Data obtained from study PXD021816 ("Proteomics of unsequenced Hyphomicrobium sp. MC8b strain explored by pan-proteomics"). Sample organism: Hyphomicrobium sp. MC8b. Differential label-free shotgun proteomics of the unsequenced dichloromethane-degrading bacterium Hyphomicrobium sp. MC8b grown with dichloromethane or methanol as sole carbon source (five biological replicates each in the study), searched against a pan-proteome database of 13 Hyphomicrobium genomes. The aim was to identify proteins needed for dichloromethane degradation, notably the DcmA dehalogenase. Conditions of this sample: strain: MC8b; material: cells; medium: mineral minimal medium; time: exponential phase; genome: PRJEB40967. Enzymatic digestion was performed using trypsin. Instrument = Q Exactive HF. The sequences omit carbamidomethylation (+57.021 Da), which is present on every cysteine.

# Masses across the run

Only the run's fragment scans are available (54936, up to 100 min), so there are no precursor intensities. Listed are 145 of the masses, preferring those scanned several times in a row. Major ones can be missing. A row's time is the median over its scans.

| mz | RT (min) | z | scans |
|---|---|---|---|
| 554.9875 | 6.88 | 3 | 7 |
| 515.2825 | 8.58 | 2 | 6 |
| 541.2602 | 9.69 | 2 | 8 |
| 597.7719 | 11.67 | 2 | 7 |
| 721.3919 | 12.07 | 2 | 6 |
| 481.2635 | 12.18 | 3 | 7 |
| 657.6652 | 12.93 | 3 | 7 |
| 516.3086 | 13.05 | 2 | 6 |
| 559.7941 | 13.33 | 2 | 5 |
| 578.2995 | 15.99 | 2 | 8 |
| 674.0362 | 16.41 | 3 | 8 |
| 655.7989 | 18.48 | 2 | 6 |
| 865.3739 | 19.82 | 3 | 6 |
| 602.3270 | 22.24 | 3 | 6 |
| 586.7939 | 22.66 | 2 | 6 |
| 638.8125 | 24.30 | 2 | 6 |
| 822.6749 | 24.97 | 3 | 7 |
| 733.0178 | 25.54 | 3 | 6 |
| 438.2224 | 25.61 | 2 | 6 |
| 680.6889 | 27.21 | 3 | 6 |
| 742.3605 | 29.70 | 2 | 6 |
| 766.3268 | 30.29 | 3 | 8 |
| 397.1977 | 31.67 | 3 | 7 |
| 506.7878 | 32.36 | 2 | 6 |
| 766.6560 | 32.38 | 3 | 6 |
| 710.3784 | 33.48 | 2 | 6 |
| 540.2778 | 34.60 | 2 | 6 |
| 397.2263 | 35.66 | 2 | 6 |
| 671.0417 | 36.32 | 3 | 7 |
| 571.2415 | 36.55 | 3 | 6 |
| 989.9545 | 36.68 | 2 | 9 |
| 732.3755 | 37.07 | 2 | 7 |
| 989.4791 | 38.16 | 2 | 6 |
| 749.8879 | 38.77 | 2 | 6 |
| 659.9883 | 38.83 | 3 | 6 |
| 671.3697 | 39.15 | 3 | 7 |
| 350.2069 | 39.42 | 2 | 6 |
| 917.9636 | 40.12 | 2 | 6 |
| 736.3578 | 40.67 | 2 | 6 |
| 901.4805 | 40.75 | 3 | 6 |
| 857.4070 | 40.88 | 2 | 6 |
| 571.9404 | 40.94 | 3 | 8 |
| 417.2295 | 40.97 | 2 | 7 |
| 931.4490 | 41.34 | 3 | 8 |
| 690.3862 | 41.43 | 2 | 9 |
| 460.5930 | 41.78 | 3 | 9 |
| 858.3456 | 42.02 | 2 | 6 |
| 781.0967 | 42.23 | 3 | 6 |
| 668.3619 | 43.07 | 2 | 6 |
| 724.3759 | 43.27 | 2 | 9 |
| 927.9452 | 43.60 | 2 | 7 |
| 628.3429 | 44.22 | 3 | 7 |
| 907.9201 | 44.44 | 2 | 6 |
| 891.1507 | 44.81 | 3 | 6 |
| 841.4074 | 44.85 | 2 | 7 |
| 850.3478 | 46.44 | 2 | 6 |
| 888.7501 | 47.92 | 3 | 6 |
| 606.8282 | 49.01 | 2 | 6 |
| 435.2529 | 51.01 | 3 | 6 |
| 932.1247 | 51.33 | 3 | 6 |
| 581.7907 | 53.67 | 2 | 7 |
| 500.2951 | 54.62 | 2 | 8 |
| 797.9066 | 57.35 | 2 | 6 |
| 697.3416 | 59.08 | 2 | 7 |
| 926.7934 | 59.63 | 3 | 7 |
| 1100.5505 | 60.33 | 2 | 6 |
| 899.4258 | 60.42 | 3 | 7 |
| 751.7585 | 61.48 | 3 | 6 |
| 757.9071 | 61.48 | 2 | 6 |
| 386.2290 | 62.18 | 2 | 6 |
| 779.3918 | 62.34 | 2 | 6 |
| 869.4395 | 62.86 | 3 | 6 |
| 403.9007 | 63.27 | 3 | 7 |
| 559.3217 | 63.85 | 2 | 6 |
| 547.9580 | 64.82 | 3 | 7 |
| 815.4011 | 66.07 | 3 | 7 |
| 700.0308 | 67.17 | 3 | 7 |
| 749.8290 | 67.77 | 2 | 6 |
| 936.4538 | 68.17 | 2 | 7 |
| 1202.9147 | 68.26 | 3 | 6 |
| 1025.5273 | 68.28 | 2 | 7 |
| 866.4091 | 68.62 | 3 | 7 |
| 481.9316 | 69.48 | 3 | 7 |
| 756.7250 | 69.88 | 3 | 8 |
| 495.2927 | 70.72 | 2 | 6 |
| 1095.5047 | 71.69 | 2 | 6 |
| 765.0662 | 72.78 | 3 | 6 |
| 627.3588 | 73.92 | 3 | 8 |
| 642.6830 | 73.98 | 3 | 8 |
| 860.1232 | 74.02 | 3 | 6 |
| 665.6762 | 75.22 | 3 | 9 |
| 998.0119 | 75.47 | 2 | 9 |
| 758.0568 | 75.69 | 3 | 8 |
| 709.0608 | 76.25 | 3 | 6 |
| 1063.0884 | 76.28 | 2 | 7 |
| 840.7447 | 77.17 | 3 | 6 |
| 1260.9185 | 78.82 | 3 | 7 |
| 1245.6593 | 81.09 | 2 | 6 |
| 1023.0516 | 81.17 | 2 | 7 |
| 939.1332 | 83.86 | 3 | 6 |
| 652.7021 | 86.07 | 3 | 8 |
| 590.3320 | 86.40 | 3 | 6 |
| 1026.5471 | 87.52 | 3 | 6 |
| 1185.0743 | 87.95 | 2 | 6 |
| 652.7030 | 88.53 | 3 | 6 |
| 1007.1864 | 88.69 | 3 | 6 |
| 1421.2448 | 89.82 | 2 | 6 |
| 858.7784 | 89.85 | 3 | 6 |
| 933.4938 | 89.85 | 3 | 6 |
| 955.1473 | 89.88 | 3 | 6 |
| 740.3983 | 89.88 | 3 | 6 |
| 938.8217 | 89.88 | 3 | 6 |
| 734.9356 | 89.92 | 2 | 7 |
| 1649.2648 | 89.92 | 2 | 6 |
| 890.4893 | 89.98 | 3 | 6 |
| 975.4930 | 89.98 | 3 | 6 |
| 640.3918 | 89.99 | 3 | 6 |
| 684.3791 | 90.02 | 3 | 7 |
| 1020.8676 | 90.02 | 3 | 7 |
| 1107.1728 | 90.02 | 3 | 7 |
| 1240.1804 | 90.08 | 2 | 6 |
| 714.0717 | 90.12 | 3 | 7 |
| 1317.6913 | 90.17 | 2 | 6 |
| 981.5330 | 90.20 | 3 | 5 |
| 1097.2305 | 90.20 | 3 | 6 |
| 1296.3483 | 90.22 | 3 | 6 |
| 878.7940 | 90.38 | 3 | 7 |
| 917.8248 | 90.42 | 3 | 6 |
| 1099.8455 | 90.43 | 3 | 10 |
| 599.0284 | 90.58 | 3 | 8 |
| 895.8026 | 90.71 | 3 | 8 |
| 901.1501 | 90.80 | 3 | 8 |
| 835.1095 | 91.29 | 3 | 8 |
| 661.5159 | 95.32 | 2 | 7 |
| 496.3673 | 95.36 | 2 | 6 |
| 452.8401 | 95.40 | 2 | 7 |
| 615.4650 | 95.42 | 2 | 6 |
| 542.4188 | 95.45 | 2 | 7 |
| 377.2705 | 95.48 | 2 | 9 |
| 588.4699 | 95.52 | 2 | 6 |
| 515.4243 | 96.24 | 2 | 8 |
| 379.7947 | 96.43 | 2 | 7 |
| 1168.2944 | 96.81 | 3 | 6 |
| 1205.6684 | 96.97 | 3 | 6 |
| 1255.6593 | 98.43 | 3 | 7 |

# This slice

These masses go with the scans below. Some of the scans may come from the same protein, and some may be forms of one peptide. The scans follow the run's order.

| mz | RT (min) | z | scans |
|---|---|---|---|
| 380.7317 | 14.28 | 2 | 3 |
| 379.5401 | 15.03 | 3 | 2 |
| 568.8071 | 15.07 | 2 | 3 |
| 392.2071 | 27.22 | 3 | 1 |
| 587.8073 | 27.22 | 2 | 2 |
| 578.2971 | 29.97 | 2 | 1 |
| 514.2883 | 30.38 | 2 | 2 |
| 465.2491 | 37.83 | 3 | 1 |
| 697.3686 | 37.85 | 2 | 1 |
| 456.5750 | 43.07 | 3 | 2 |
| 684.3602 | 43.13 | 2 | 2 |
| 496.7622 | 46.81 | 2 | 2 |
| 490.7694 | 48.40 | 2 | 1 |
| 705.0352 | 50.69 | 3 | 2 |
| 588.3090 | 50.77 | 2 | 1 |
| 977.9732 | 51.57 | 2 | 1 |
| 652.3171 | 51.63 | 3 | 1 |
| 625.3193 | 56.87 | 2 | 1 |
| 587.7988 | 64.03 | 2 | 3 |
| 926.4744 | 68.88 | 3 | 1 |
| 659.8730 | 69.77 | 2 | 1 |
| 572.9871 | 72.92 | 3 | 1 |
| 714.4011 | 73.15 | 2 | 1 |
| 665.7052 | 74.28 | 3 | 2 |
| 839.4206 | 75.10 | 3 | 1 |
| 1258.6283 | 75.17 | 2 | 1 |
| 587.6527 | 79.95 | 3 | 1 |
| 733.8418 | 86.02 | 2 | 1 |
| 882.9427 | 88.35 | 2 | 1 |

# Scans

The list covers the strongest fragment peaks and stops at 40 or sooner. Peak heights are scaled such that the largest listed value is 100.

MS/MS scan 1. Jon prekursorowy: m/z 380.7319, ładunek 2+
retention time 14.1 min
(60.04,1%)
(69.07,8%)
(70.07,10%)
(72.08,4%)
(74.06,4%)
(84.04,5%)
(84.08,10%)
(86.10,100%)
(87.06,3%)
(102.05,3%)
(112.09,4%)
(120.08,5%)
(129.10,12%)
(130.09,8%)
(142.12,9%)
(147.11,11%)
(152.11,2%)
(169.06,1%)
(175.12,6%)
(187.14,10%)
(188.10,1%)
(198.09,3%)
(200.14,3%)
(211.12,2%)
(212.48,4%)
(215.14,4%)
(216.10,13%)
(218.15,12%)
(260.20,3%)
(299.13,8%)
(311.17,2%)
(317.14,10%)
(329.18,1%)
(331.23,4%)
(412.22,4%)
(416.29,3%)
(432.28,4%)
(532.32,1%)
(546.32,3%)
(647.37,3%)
Candidates, best first:
#1 ITNTLAK 99%
Peak annotations:
ion	m/z
y1	147.11
y2	218.15
y3	331.23
y4	432.28
y5	546.32
y6	647.37
b2	215.14
b3	329.18
y1-H2O	129.10
y1-NH3	130.09
y2-H2O	200.14
b3-H2O	311.17
b4-H2O	412.22
a2	187.14
internal TN-CO	188.10
internal TN-H2O	198.09
internal TN	216.10
internal TNT-H2O	299.13
internal TNT	317.14
T immonium	74.06
K-NH3 immonium	84.08
L/I immonium	86.10
N immonium	87.06

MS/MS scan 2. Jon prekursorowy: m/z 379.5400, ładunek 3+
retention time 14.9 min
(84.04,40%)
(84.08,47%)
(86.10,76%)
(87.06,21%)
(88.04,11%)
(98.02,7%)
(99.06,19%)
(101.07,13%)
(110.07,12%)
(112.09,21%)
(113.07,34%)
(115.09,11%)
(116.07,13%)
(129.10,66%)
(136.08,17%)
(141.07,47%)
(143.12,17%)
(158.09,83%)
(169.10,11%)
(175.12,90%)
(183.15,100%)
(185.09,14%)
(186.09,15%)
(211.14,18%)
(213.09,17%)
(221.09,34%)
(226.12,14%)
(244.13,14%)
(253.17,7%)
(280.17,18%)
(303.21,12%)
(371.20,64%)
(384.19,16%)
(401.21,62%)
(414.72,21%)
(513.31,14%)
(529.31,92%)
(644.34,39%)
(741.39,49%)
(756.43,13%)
Candidates, best first:
#1 NAPLPDKPER 99%
Peak annotations:
ion	m/z
y1	175.12
y3	401.21
y4	529.31
y5	644.34
y6	741.39
y6^2	371.20
b2	186.09
y3-NH3	384.19
a1	87.06
a2	158.09
internal AP	169.10
internal PL-CO	183.15
internal PD-CO	185.09
internal PL	211.14
internal PD	213.09
internal DK	244.13
E-H2O immonium	84.04
K-NH3 immonium	84.08
L/I immonium	86.10
D immonium	88.04
R-NH3 immonium	112.09

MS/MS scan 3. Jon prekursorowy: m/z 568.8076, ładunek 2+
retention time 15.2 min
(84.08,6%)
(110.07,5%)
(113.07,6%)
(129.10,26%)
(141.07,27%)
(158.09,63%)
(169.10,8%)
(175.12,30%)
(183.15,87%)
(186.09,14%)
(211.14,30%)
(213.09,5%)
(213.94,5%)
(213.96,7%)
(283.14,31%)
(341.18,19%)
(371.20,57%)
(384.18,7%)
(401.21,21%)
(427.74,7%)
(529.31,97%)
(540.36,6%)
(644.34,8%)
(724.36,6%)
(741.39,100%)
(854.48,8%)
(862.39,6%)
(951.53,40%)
The same neutral mass as scan 2, in a different charge state and at about the same time. The peaks in common include scan 2's b2, y1, y3, y4, y5, y6 and y6^2.
Candidates, best first:
#1 NAPLPDKPER 99%
Peak annotations:
ion	m/z
y1	175.12
y3	401.21
y4	529.31
y5	644.34
y6	741.39
y6^2	371.20
y7	854.48
y7^2	427.74
y8	951.53
b2	186.09
b3	283.14
y3-NH3	384.18
y6-NH3	724.36
a2	158.09
internal AP	169.10
internal PL-CO	183.15
internal PL	211.14
internal PD	213.09
internal PDK	341.18
K-NH3 immonium	84.08

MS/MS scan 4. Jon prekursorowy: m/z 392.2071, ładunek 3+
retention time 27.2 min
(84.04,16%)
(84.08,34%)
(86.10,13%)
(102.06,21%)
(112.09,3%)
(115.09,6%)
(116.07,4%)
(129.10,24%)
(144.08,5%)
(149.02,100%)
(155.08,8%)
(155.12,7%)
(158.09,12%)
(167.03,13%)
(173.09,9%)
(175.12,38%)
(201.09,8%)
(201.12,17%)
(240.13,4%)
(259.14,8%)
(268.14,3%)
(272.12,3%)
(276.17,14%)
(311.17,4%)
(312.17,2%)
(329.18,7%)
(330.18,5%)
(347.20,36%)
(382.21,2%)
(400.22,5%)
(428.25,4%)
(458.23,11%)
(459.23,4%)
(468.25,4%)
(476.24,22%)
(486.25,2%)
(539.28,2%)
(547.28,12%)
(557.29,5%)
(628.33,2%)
Candidates, best first:
#1 DLKEAAAEATR 99%
Peak annotations:
ion	m/z
y1	175.12
y2	276.17
y3	347.20
y4	476.24
y5	547.28
b4	486.25
b5	557.29
b6	628.33
y1-NH3	158.09
y2-NH3	259.14
y3-NH3	330.18
y4-H2O	458.23
b4-H2O	468.25
b5-H2O	539.28
a2	201.12
internal AT-H2O	155.08
internal AT	173.09
internal EA	201.09
internal EAA	272.12
internal KEA-H2O	311.17
internal KEA	329.18
internal KEAA	400.22
E-H2O immonium	84.04
K-NH3 immonium	84.08
L/I immonium	86.10
E immonium	102.06
R-NH3 immonium	112.09

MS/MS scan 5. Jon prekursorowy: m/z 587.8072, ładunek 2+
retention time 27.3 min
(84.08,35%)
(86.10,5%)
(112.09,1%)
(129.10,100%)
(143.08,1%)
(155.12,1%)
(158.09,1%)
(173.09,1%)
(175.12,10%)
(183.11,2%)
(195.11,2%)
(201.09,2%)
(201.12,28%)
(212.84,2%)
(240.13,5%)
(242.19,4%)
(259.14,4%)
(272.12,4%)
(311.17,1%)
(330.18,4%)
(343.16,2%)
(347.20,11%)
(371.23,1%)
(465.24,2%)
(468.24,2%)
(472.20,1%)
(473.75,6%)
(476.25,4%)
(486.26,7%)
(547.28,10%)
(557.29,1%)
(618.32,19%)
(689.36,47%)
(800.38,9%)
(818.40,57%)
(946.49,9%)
The same neutral mass as scan 4, at another charge and at about the same time. The peaks in common include scan 4's b5, y1, y3, y4 and y5.
Candidates, best first:
#1 DLKEAAAEATR 99%
Peak annotations:
ion	m/z
y1	175.12
y3	347.20
y4	476.25
y5	547.28
y6	618.32
y7	689.36
y8	818.40
y9	946.49
y9^2	473.75
b5	557.29
y1-NH3	158.09
y2-NH3	259.14
y3-NH3	330.18
y8-H2O	800.38
y9-NH3^2	465.24
b4-H2O	468.24
a2	201.12
internal AA	143.08
internal AT	173.09
internal EA	201.09
internal LK	242.19
internal EAA	272.12
internal EAAA	343.16
internal LKE	371.23
K-NH3 immonium	84.08
L/I immonium	86.10
R-NH3 immonium	112.09

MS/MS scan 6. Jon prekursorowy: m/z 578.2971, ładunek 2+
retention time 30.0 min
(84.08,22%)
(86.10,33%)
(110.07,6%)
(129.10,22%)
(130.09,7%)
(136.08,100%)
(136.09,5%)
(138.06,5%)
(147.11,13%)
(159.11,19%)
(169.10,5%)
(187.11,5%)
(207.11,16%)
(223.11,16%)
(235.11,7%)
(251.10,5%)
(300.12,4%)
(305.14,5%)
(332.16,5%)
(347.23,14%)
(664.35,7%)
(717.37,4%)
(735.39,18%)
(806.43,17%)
Candidates, best first:
#1 VSYAASTESLK 99%
Peak annotations:
ion	m/z
y1	147.11
y3	347.23
y6	664.35
y7	735.39
y8	806.43
b2	187.11
y1-H2O	129.10
y1-NH3	130.09
b2-H2O	169.10
b3-H2O	332.16
a2	159.11
internal YA-CO	207.11
internal SY-CO	223.11
internal YA	235.11
internal SY	251.10
K-NH3 immonium	84.08
L/I immonium	86.10
Y immonium	136.08

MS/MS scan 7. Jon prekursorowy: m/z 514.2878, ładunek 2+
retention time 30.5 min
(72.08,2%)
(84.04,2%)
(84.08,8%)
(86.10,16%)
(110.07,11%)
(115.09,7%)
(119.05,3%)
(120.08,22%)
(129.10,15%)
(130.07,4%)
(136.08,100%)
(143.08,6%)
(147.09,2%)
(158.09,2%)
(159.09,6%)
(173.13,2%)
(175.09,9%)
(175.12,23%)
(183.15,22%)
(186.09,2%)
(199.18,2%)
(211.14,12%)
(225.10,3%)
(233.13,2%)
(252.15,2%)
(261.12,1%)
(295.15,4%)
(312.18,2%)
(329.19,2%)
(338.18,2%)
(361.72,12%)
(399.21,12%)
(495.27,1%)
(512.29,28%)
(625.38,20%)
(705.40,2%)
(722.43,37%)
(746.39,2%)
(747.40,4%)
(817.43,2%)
Candidates, best first:
#1 AAYPLLSHR 99%
Peak annotations:
ion	m/z
y1	175.12
y2	312.18
y3	399.21
y4	512.29
y5	625.38
y6	722.43
y6^2	361.72
b2	143.08
y1-NH3	158.09
y2-NH3	295.15
y4-NH3	495.27
y6-NH3	705.40
a2	115.09
internal PL-CO	183.15
internal PL	211.14
internal SH	225.10
internal YP-CO	233.13
internal YP	261.12
internal LSH	338.18
L/I immonium	86.10
H immonium	110.07
Y immonium	136.08

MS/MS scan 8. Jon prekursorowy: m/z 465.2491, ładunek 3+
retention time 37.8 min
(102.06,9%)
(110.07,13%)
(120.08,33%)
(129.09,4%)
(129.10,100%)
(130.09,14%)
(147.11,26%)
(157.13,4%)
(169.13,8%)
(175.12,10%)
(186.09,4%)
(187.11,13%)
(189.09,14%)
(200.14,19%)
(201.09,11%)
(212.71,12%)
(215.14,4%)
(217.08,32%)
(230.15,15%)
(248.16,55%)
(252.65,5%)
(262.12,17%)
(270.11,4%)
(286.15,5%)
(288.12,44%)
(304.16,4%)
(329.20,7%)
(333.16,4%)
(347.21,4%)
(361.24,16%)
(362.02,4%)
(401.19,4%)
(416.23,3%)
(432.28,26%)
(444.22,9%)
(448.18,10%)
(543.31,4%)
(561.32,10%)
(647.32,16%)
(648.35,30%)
Candidates, best first:
#1 AKFNGDISEALTK 99%
Peak annotations:
ion	m/z
y1	147.11
y2	248.16
y3	361.24
y4	432.28
y5	561.32
y6	648.35
b2	200.14
b3	347.21
y1-H2O	129.10
y1-NH3	130.09
y2-H2O	230.15
y5-H2O	543.31
b3-H2O	329.20
b4-NH3	444.22
internal SE-CO	189.09
internal EA	201.09
internal LT	215.14
internal SE	217.08
internal FN	262.12
internal SEA-H2O	270.11
internal SEA	288.12
E immonium	102.06
F immonium	120.08

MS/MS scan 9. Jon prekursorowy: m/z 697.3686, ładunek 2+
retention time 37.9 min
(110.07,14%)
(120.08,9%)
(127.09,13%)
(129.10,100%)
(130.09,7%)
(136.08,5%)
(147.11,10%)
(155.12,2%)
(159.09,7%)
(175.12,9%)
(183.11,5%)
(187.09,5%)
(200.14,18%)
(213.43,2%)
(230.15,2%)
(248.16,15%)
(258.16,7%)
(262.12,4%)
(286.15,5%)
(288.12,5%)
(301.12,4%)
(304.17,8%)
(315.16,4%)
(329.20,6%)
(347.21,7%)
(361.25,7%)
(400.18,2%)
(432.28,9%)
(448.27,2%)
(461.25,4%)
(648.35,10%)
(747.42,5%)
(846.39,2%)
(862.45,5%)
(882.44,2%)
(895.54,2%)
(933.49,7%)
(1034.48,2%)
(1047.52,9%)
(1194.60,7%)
Same neutral mass as scan 8, in a different charge state and at about the same time. Recurring here: scan 8's b2, b3, y1, y2, y3, y4 and y6.
Candidates, best first:
#1 AKFNGDISEALTK 99%
Peak annotations:
ion	m/z
y1	147.11
y2	248.16
y3	361.25
y4	432.28
y6	648.35
y9	933.49
y10	1047.52
y11	1194.60
b2	200.14
b3	347.21
b4	461.25
y1-H2O	129.10
y1-NH3	130.09
y2-H2O	230.15
b2-NH3	183.11
b3-H2O	329.20
internal SEA	288.12
internal NGDI	400.18
F immonium	120.08

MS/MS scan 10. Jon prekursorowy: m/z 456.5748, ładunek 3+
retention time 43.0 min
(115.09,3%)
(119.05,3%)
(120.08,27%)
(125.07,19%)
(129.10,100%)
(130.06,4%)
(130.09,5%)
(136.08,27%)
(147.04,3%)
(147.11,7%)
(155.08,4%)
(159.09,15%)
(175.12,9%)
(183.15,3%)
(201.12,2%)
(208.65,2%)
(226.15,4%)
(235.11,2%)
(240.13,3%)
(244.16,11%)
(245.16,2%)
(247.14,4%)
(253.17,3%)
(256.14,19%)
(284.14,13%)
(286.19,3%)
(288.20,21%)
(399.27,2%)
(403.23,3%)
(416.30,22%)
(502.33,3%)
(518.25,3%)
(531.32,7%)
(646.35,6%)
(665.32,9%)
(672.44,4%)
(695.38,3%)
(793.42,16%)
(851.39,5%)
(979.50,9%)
Candidates, best first:
#1 YKPWFDDLRK 99%
Peak annotations:
ion	m/z
y1	147.11
y3	416.30
y3^2	208.65
y4	531.32
y5	646.35
y6	793.42
y7	979.50
y1-H2O	129.10
y1-NH3	130.09
y2-NH3	286.19
y3-NH3	399.27
F immonium	120.08
Y immonium	136.08
W immonium	159.09

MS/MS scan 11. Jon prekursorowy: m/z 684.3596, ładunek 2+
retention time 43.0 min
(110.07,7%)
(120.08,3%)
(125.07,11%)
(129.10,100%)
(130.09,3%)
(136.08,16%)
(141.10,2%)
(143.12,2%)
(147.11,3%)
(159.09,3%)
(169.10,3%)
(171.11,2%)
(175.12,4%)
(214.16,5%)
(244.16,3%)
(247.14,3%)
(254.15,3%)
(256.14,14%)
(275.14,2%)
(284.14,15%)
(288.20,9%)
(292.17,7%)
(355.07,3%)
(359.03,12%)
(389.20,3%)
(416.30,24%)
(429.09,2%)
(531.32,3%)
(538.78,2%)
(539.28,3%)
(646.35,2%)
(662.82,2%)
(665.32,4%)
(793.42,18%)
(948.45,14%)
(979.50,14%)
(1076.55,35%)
The same neutral mass as scan 10, at another charge and at about the same time. The peaks in common include that scan's y1, y3, y4, y5, y6 and y7.
Candidates, best first:
#1 YKPWFDDLRK 99%
Peak annotations:
ion	m/z
y1	147.11
y3	416.30
y4	531.32
y5	646.35
y6	793.42
y7	979.50
y8	1076.55
y8^2	538.78
b2	292.17
y1-H2O	129.10
y1-NH3	130.09
b2-NH3	275.14
F immonium	120.08
Y immonium	136.08
W immonium	159.09
y8^2 M+1	539.28

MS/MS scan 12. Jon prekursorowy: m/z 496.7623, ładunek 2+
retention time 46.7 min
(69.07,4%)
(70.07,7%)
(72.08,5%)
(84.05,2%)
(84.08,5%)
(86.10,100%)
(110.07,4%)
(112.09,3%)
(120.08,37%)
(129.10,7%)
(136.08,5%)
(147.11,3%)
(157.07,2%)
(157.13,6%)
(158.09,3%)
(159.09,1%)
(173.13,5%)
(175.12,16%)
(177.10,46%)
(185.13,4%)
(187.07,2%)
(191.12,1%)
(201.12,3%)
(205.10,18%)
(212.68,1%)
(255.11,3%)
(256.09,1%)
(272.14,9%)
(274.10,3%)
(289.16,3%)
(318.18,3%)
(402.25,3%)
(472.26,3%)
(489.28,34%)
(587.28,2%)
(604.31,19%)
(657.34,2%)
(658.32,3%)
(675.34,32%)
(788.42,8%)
Candidates, best first:
#1 GFIADSLNR 99%
Peak annotations:
ion	m/z
y1	175.12
y2	289.16
y3	402.25
y4	489.28
y5	604.31
y6	675.34
y7	788.42
b2	205.10
b3	318.18
y1-NH3	158.09
y2-NH3	272.14
y4-NH3	472.26
y5-NH3	587.28
y6-H2O	657.34
a2	177.10
internal IA-CO	157.13
internal SL-CO	173.13
internal IA	185.13
internal AD	187.07
internal SL	201.12
internal ADS-H2O	256.09
internal ADS	274.10
L/I immonium	86.10
R-NH3 immonium	112.09
F immonium	120.08

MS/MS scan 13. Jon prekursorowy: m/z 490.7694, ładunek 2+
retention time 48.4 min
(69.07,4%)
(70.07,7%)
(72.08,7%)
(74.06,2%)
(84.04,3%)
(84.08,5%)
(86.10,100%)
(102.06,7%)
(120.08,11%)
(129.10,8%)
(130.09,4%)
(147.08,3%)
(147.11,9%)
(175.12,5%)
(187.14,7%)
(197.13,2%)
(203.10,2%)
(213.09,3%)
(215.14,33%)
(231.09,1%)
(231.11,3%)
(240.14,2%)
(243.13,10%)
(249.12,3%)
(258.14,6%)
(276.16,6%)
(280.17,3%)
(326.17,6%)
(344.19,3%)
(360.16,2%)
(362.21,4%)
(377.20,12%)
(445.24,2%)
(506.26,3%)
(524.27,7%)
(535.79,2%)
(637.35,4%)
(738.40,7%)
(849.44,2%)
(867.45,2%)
Candidates, best first:
#1 IETLFTEK 99%
Peak annotations:
ion	m/z
y1	147.11
y2	276.16
y3	377.20
y4	524.27
y5	637.35
y6	738.40
y7	867.45
b2	243.13
y1-H2O	129.10
y1-NH3	130.09
y2-H2O	258.14
y4-H2O	506.26
y7-H2O	849.44
b3-H2O	326.17
a2	215.14
internal FT-H2O	231.11
internal FT	249.12
internal TLF	362.21
T immonium	74.06
E-H2O immonium	84.04
K-NH3 immonium	84.08
L/I immonium	86.10
E immonium	102.06
F immonium	120.08

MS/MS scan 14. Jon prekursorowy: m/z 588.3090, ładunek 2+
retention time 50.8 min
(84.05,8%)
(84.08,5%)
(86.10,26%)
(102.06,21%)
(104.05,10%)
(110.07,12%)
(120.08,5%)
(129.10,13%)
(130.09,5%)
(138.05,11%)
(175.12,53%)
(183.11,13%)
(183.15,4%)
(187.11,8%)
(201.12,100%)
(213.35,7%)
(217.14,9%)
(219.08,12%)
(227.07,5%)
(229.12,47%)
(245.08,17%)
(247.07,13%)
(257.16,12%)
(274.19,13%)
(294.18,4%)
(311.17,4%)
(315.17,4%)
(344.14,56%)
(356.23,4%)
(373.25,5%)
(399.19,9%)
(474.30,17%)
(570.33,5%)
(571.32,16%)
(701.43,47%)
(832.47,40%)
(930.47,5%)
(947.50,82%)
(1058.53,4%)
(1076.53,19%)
Candidates, best first:
#1 VEDMLNTVVR 99%
Peak annotations:
ion	m/z
y1	175.12
y2	274.19
y3	373.25
y4	474.30
y6	701.43
y7	832.47
y8	947.50
y9	1076.53
b2	229.12
b3	344.14
y2-NH3	257.16
y3-NH3	356.23
y5-H2O	570.33
y5-NH3	571.32
y8-NH3	930.47
y9-H2O	1058.53
a2	201.12
internal DM-CO	219.08
internal ED-H2O	227.07
internal ED	245.08
internal DM	247.07
internal NTV	315.17
E-H2O immonium	84.05
L/I immonium	86.10
E immonium	102.06
M immonium	104.05

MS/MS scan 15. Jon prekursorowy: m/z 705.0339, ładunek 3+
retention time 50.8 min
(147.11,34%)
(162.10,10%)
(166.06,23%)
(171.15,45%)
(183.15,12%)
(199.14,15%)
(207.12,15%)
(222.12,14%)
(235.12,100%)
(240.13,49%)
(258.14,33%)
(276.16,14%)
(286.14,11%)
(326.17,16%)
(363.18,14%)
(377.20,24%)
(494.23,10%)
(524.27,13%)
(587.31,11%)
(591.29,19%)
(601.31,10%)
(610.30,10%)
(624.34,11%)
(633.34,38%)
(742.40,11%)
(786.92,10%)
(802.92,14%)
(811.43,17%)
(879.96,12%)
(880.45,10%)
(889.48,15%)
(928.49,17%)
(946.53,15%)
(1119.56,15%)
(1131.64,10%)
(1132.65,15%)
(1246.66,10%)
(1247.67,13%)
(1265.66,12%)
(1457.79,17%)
Against scan 13, this peptide measures about 1132.56 Da heavier. Shared peaks include scan 13's y1, y2, y3 and y4.
Candidates, best first:
#1 EKPHQLDEKIET[+27.9949]LFTEK 85%
Peak annotations:
ion	m/z
y1	147.11
y2	276.16
y3	377.20
y4	524.27
y10	1265.66
y10^2	633.34
y13^2	811.43
y14^2	879.96
y15^2	928.49
b2	258.14
y10-H2O	1247.67
y10-H2O^2	624.34
y13-NH3^2	802.92
b2-H2O	240.13
b10-NH3^2	601.31
internal PH-CO	207.12
internal PH	235.12
internal PHQ	363.18
internal HQLD	494.23
internal PHQLD	591.29

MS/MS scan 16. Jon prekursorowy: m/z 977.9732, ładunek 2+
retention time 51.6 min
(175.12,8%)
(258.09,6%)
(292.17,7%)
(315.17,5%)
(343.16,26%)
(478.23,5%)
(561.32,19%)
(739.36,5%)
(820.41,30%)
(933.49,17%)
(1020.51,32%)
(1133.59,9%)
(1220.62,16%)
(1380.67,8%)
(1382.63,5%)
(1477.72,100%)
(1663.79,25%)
Candidates, best first:
#1 YKGEPCSLTVGSDCIIR 99%
Peak annotations:
ion	m/z
y1	175.12
y4	561.32
y7	820.41
y9	1020.51
y10	1133.59
y11	1220.62
y12	1380.67
y13	1477.72
y13^2	739.36
y15	1663.79
b2	292.17
b4	478.23
internal PC	258.09
internal KGE	315.17

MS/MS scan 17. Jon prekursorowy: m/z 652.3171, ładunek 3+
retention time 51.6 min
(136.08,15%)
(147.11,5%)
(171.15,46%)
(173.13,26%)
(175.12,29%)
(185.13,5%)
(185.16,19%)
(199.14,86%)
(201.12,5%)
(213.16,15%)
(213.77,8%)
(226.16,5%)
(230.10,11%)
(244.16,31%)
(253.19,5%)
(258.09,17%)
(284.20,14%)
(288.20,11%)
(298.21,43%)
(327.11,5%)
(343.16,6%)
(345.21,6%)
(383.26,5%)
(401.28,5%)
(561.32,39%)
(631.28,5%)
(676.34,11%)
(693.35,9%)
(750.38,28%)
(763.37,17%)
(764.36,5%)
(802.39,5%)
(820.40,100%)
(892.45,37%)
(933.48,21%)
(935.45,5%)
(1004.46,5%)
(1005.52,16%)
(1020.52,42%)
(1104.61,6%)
The same neutral mass as scan 16, at another charge and at about the same time. Shared peaks include scan 16's y1, y4, y7 and y9.
Candidates, best first:
#1 YKGEPCSLTVGSDCIIR 99%
Peak annotations:
ion	m/z
y1	175.12
y2	288.20
y3	401.28
y4	561.32
y6	763.37
y7	820.40
y9	1020.52
y7-H2O	802.39
Y immonium	136.08
Further peaks fit a co-eluting peptide: VVVIAAGGGSFTPK, 2+, precursor 651.87. Ions: y1 147.11, b2 199.14, y2 244.16, b3 298.21, y3 345.21, y8 750.38, y10 892.45, y12 1104.61

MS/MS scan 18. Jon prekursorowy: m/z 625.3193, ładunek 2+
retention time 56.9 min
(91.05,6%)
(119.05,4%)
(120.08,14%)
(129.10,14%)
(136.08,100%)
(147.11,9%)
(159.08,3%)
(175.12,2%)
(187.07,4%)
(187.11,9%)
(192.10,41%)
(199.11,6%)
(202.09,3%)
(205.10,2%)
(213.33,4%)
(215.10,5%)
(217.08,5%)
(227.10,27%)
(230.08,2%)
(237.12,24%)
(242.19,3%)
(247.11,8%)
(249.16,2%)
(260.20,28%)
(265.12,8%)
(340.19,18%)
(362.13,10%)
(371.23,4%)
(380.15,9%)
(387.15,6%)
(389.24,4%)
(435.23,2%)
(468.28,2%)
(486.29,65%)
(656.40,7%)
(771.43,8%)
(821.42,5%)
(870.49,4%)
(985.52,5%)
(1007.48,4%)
Candidates, best first:
#1 YTDVDGIPELK 99%
Peak annotations:
ion	m/z
y1	147.11
y2	260.20
y3	389.24
y4	486.29
y6	656.40
y7	771.43
y8	870.49
y9	985.52
b2	265.12
b3	380.15
y1-H2O	129.10
y2-H2O	242.19
y3-H2O	371.23
y4-H2O	468.28
b2-H2O	247.11
b3-H2O	362.13
a2	237.12
internal DV-CO	187.11
internal PE-CO	199.11
internal DV	215.10
internal TD	217.08
internal PE	227.10
internal IPE	340.19
internal DVDG	387.15
Y immonium	136.08

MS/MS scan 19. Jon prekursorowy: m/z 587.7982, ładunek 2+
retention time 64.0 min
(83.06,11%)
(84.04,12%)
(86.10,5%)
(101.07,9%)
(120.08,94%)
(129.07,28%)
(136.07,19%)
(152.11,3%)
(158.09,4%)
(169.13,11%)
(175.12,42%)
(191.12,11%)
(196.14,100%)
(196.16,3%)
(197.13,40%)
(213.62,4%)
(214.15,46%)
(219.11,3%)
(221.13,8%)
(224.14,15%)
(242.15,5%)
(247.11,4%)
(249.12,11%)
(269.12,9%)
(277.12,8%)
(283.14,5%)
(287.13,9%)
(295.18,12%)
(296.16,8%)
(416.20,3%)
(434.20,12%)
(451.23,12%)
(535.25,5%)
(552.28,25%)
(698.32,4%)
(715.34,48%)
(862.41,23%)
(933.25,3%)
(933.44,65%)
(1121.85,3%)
Candidates, best first:
#1 QIAFYTFER 99%
Peak annotations:
ion	m/z
y1	175.12
y3	451.23
y4	552.28
y5	715.34
y6	862.41
y7	933.44
b2	242.15
y1-NH3	158.09
y2-NH3	287.13
y3-NH3	434.20
y4-NH3	535.25
y5-NH3	698.32
b2-H2O	224.14
b3-H2O	295.18
b3-NH3	296.16
a1	101.07
a2	214.15
internal AF-CO	191.12
internal AF	219.11
internal TF-CO	221.13
internal TF	249.12
internal FE	277.12
E-H2O immonium	84.04
L/I immonium	86.10
F immonium	120.08
Y immonium	136.07

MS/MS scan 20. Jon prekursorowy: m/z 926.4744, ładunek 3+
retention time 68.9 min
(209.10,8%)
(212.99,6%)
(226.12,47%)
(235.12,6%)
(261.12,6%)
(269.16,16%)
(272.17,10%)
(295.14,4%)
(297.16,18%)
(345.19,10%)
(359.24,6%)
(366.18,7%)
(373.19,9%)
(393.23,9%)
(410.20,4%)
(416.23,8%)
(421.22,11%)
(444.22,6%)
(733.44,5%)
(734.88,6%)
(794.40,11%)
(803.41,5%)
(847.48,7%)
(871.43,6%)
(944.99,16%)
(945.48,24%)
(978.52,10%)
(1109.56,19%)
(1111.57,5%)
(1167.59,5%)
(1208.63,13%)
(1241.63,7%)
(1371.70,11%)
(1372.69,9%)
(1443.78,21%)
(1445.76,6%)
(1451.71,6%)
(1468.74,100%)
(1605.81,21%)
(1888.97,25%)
Candidates, best first:
#1 APGAFSASTVPSVHPYVMMNYLGKPR 90%
Peak annotations:
ion	m/z
y2	272.17
y6	733.44
y7	847.48
y8	978.52
y9	1109.56
y10	1208.63
y11	1371.70
y12	1468.74
y12^2	734.88
y13	1605.81
y13^2	803.41
y16	1888.97
y16^2	944.99
y21^2	1167.59
b3	226.12
b4	297.16
b5	444.22
y12-NH3	1451.71
b10-H2O	871.43
a4	269.16
a5	416.23
internal HP	235.12
internal PY	261.12
internal PGAF	373.19
internal PSVH	421.22
y16^2 M+1	945.48

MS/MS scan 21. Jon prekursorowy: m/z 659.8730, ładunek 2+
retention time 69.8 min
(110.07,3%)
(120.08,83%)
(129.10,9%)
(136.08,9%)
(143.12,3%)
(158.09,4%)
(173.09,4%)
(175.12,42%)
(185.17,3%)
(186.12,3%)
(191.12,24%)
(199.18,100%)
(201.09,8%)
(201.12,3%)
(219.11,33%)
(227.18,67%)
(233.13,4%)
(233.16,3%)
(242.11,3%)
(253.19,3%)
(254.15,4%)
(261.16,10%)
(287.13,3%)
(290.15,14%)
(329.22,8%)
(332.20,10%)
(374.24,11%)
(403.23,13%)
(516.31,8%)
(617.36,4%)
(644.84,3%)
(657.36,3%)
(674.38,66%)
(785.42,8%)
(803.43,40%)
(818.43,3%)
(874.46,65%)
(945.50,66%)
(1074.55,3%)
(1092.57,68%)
Candidates, best first:
#1 LLFAAEGTLVER 99%
Peak annotations:
ion	m/z
y1	175.12
y3	403.23
y5	617.36
y6	674.38
y8	874.46
y9	945.50
y10	1092.57
b2	227.18
b3	374.24
b5	516.31
b8	803.43
y1-NH3	158.09
y2-NH3	287.13
y6-NH3	657.36
y10-H2O	1074.55
b8-H2O	785.42
a2	199.18
internal AE-CO	173.09
internal FA-CO	191.12
internal AE	201.09
internal FA	219.11
internal LF-CO	233.16
internal LF	261.16
internal FAA	290.15
internal LFA	332.20
F immonium	120.08

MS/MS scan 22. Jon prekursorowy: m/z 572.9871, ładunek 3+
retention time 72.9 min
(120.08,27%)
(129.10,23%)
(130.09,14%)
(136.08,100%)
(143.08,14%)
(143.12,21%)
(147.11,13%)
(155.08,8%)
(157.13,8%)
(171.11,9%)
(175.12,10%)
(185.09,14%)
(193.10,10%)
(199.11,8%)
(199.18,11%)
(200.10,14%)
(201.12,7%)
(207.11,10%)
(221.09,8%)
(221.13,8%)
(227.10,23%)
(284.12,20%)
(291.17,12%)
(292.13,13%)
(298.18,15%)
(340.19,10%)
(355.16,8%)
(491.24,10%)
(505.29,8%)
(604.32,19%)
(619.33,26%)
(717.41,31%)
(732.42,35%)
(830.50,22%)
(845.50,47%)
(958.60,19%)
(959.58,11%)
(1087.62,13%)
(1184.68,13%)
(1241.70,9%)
Candidates, best first:
#1 LGYAAGPE[+14.0157]VLINAMRK 75%
Peak annotations:
ion	m/z
y1	147.11
y4	505.29
y5	619.33
y6	732.42
y7	845.50
y9	1087.62
y10	1184.68
y11	1241.70
b2	171.11
y1-H2O	129.10
y1-NH3	130.09
a2	143.12
internal AA	143.08
internal GP	155.08
internal GY-CO	193.10
internal AAG	200.10
internal GY	221.09
internal GYA	292.13
internal PE[+14.0157]V	340.19
Y immonium	136.08

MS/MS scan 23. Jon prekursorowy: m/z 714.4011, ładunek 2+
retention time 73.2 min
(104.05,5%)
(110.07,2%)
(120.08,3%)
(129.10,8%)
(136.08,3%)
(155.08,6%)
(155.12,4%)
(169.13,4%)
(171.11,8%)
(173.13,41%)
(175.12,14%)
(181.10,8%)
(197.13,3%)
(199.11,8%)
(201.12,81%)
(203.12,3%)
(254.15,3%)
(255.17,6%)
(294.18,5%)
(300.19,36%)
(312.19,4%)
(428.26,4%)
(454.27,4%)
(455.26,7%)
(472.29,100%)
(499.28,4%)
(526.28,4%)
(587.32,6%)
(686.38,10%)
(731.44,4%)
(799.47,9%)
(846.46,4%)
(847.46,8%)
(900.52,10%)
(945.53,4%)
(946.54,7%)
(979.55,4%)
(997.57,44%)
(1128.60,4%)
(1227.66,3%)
Candidates, best first:
#1 VEGPVVDALVSSVR picked at isotope +1 70%
Peak annotations:
ion	m/z
y1	175.12
y7	731.44
y8	846.46
y9	945.53
b10	979.55
a2	201.12
internal GPV	254.15
internal LVS	300.19
y8 M+1	847.46
y9 M+1	946.54

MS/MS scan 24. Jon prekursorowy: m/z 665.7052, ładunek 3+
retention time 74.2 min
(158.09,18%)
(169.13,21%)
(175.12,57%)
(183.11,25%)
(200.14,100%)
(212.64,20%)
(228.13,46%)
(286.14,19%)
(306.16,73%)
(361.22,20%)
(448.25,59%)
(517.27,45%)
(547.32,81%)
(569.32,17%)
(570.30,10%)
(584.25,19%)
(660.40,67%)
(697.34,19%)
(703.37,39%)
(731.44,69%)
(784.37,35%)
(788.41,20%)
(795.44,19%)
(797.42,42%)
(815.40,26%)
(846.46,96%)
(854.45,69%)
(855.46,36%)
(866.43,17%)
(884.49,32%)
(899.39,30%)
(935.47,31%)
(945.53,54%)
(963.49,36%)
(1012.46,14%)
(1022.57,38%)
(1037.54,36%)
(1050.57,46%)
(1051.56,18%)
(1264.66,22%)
Candidates, best first:
#1 NLANRVEGPVVDALVSSVR 99%
Peak annotations:
ion	m/z
y1	175.12
y3	361.22
y4	448.25
y5	547.32
y6	660.40
y7	731.44
y8	846.46
y9	945.53
y17^2	884.49
b2	228.13
b5	569.32
b7	797.42
b8	854.45
b10	1050.57
b12	1264.66
y1-NH3	158.09
b10-NH3^2	517.27
a2	200.14
a10	1022.57
internal VEG	286.14
Further peaks fit a co-eluting peptide: FLLHYNFPPYSVGEVGR, 3+, precursor 665.68. Ions: y7 703.37, b6 788.41, y8 866.43, b7 935.47, y9 963.49

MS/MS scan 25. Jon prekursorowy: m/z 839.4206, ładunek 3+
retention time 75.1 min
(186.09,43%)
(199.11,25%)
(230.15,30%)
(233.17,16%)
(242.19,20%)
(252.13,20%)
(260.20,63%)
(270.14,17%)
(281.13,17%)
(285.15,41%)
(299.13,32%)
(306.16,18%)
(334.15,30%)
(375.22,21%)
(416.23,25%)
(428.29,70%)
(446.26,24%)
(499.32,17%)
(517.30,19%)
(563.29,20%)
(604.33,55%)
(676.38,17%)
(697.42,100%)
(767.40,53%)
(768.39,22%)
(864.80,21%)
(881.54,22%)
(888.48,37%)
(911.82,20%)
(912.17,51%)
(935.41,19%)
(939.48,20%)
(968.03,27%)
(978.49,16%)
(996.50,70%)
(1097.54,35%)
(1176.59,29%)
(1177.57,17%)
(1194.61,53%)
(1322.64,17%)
Candidates, best first:
#1 TKWFIFNSPSNPTGTAYSAADLK 99%
Peak annotations:
ion	m/z
y2	260.20
y3	375.22
y4	446.26
y5	517.30
y6	604.33
y7	767.40
y9	939.48
y10	996.50
y11	1097.54
y12	1194.61
b2	230.15
b3	416.23
b4	563.29
b5	676.38
b11	1322.64
y2-H2O	242.19
y10-H2O	978.49
y12-H2O	1176.59
y12-NH3	1177.57
internal PT	199.11
internal NSP-H2O	281.13
internal NSP	299.13
internal WF-CO	306.16
internal WF	334.15

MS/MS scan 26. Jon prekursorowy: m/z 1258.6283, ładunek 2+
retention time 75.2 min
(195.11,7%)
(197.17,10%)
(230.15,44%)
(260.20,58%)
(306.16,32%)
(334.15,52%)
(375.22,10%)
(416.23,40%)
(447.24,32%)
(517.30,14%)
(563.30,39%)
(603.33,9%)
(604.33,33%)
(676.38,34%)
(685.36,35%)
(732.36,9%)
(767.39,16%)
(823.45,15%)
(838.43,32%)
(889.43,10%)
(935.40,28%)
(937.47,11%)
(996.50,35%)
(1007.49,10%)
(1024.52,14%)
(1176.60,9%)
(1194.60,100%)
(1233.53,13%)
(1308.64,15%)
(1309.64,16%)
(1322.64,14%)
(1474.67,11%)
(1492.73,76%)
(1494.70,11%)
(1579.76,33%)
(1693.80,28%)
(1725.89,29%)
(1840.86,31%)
Same neutral mass as scan 25, at another charge and at about the same time. The peaks in common include scan 25's b11, y2, y3, y5, y6, y7, y10 and y12.
Candidates, best first:
#1 TKWFIFNSPSNPTGTAYSAADLK 99%
Peak annotations:
ion	m/z
y2	260.20
y3	375.22
y5	517.30
y6	604.33
y7	767.39
y8	838.43
y10	996.50
y12	1194.60
y13	1308.64
y15	1492.73
y16	1579.76
y17	1693.80
y18	1840.86
b2	230.15
b3	416.23
b4	563.30
b5	676.38
b6	823.45
b8	1024.52
b11	1322.64
b8-NH3	1007.49
internal WF-CO	306.16
internal WF	334.15
internal WFI	447.24
y13 M+1	1309.64

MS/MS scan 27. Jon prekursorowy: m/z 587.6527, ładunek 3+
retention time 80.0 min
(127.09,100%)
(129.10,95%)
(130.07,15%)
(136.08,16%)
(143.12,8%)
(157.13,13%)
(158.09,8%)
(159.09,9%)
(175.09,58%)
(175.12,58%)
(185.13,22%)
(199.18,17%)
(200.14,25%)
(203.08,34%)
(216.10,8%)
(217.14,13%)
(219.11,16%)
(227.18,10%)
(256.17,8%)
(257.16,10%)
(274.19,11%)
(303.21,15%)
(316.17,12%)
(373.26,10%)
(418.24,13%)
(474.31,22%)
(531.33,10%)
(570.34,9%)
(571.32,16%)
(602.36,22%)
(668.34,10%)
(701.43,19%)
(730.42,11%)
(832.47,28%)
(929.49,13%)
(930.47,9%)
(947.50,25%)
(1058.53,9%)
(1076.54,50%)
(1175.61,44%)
Compared with scan 14, the neutral mass is about 585.33 Da heavier. Shared peaks include scan 14's y1, y2, y3, y4, y6, y7, y8 and y9.
Candidates, best first:
#1 AMLAGK[+14.0157]VEDMLNTVVR 55%
#2 AMIAGK[+14.0157]VEDMLNTVVR 30%
These differ only by I and L, which have the same mass.
Peak annotations for the first candidate:
ion	m/z
y1	175.12
y2	274.19
y3	373.26
y4	474.31
y6	701.43
y7	832.47
y8	947.50
y9	1076.54
y10	1175.61
b2	203.08
b3	316.17
y1-NH3	158.09
y2-NH3	257.16
y5-H2O	570.34
y5-NH3	571.32
y8-NH3	930.47
y9-H2O	1058.53
a2	175.09
internal LA-CO	157.13
internal LA	185.13
internal GK[+14.0157]	200.14
internal NT	216.10

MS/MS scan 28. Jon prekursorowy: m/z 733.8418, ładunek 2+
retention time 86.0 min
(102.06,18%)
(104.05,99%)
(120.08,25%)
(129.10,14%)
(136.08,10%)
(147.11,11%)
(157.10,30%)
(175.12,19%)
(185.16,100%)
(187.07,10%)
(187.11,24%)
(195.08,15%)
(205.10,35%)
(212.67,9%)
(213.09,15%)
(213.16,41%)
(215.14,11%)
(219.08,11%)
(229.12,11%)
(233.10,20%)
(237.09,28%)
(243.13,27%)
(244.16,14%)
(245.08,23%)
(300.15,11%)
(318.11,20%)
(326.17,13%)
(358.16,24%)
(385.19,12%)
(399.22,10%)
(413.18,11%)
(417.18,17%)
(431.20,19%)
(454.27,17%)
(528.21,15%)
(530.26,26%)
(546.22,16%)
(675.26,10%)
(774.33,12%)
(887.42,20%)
Candidates, best first:
#1 VIEGMIDELETM[+15.9949]A 80%
Peak annotations:
ion	m/z
y2	237.09
b2	213.16
b4	399.22
b5	530.26
b8	887.42
y2-H2O	219.08
a2	185.16
internal IEG	300.15
internal EGM	318.11
internal IDE	358.16
internal GMID	417.18
E immonium	102.06
M immonium	104.05

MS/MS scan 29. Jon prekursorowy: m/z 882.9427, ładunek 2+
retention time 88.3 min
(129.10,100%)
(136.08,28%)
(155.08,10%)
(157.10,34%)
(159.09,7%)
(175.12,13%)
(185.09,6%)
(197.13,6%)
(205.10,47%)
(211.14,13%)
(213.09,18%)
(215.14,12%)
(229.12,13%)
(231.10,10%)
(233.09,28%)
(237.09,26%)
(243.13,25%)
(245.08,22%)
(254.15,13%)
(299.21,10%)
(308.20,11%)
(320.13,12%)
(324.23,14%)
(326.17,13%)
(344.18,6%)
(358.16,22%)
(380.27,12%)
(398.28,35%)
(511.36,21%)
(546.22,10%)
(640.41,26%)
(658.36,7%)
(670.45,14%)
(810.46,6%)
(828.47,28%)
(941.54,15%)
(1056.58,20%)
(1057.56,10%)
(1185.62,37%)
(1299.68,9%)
Candidates, best first:
#1 GLKVIEGMIDELETM[+15.9949]A 99%
Peak annotations:
ion	m/z
y2	237.09
b3	299.21
b4	398.28
b5	511.36
b6	640.41
b8	828.47
b9	941.54
b10	1056.58
b11	1185.62
y3-H2O	320.13
b4-H2O	380.27
b8-H2O	810.46
internal LET-H2O	326.17
internal LET	344.18
internal IDE	358.16

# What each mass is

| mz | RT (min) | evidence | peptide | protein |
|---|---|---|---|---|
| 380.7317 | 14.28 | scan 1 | ITNTLAK | Oligoendopeptidase F (A0A1I7MWQ5) |
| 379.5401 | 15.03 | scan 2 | NAPLPDKPER | Oligoendopeptidase F (A0A1I7MWQ5) |
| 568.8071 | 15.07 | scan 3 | NAPLPDKPER | Oligoendopeptidase F (A0A1I7MWQ5) |
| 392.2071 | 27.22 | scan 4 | DLKEAAAEATR | Oligoendopeptidase F (A0A1I7MWQ5) |
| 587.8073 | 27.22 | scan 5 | DLKEAAAEATR | Oligoendopeptidase F (A0A1I7MWQ5) |
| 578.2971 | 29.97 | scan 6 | VSYAASTESLK | aspartate transaminase (A0A1I7MZB9) |
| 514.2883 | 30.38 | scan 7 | AAYPLLSHR | Oligoendopeptidase F (A0A1I7MWQ5) |
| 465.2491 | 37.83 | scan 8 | AKFNGDISEALTK | a variant or close relative of Oligoendopeptidase F (A0A1I7MWQ5) |
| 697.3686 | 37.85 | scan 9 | AKFNGDISEALTK | a variant or close relative of Oligoendopeptidase F (A0A1I7MWQ5) |
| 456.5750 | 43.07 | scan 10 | YKPWFDDLRK | Oligoendopeptidase F (A0A1I7MWQ5) |
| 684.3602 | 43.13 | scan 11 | YKPWFDDLRK | Oligoendopeptidase F (A0A1I7MWQ5) |
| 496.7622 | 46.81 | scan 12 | GFIADSLNR | a variant or close relative of aspartate transaminase (A0A1I7MZB9) |
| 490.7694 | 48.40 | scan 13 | IETLFTEK | Oligoendopeptidase F (A0A1I7MWQ5) |
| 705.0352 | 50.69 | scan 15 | EKPHQLDEKIET[+27.9949]LFTEK | Oligoendopeptidase F (A0A1I7MWQ5) |
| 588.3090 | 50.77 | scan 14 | VEDMLNTVVR | Oligoendopeptidase F (A0A1I7MWQ5) |
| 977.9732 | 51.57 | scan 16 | YKGEPCSLTVGSDCIIR | lpxA |
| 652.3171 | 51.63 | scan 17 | YKGEPCSLTVGSDCIIR | lpxA |
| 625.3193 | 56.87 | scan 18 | YTDVDGIPELK | aspartate transaminase (A0A1I7MZB9) |
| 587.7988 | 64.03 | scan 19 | QIAFYTFER | Oligoendopeptidase F (A0A1I7MWQ5) |
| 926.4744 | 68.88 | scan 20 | APGAFSASTVPSVHPYVMMNYLGKPR | Oligoendopeptidase F (A0A1I7MWQ5) |
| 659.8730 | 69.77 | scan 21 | LLFAAEGTLVER | lpxA |
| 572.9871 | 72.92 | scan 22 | LGYAAGPE[+14.0157]VLINAMRK (uncertain) | aspartate transaminase (A0A1I7MZB9), if the peptide is right |
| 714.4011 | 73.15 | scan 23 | VEGPVVDALVSSVR picked at isotope +1 (uncertain) | Oligoendopeptidase F (A0A1I7MWQ5), if the peptide is right |
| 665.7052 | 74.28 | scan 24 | NLANRVEGPVVDALVSSVR | Oligoendopeptidase F (A0A1I7MWQ5) |
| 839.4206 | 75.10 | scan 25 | TKWFIFNSPSNPTGTAYSAADLK | aspartate transaminase (A0A1I7MZB9) |
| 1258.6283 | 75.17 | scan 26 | TKWFIFNSPSNPTGTAYSAADLK | aspartate transaminase (A0A1I7MZB9) |
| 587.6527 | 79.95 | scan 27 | AMLAGK[+14.0157]VEDMLNTVVR (I or L uncertain) | Oligoendopeptidase F (A0A1I7MWQ5) |
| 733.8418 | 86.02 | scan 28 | VIEGMIDELETM[+15.9949]A (uncertain) | a variant or close relative of Oligoendopeptidase F (A0A1I7MWQ5), if the peptide is right |
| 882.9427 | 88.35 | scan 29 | GLKVIEGMIDELETM[+15.9949]A | a variant or close relative of Oligoendopeptidase F (A0A1I7MWQ5) |

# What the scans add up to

- Scans 1, 2, 3, 4, 5, 7, 8, 9, 10, 11, 13, 14, 15, 19, 20, 24, 27 and 29: 14 peptides of Oligoendopeptidase F (SAMN04488557_0610, A0A1I7MWQ5, Hyphomicrobium facile) or of its close relatives. Scans 23 and 28 may belong here too.
- Scans 6, 12, 18, 25 and 26: 4 peptides of aspartate transaminase (SAMN04488557_0821, A0A1I7MZB9, Hyphomicrobium facile) or of its close relatives. Scan 22 may belong here too.
- Scans 16, 17 and 21: 2 peptides of Acyl-[acyl-carrier-protein]--UDP-N-acetylglucosamine O-acyltransferase (lpxA, A0A1I7NFX6, Hyphomicrobium facile). These scans cover residues 75-91 and 219-230 of its 268 residues.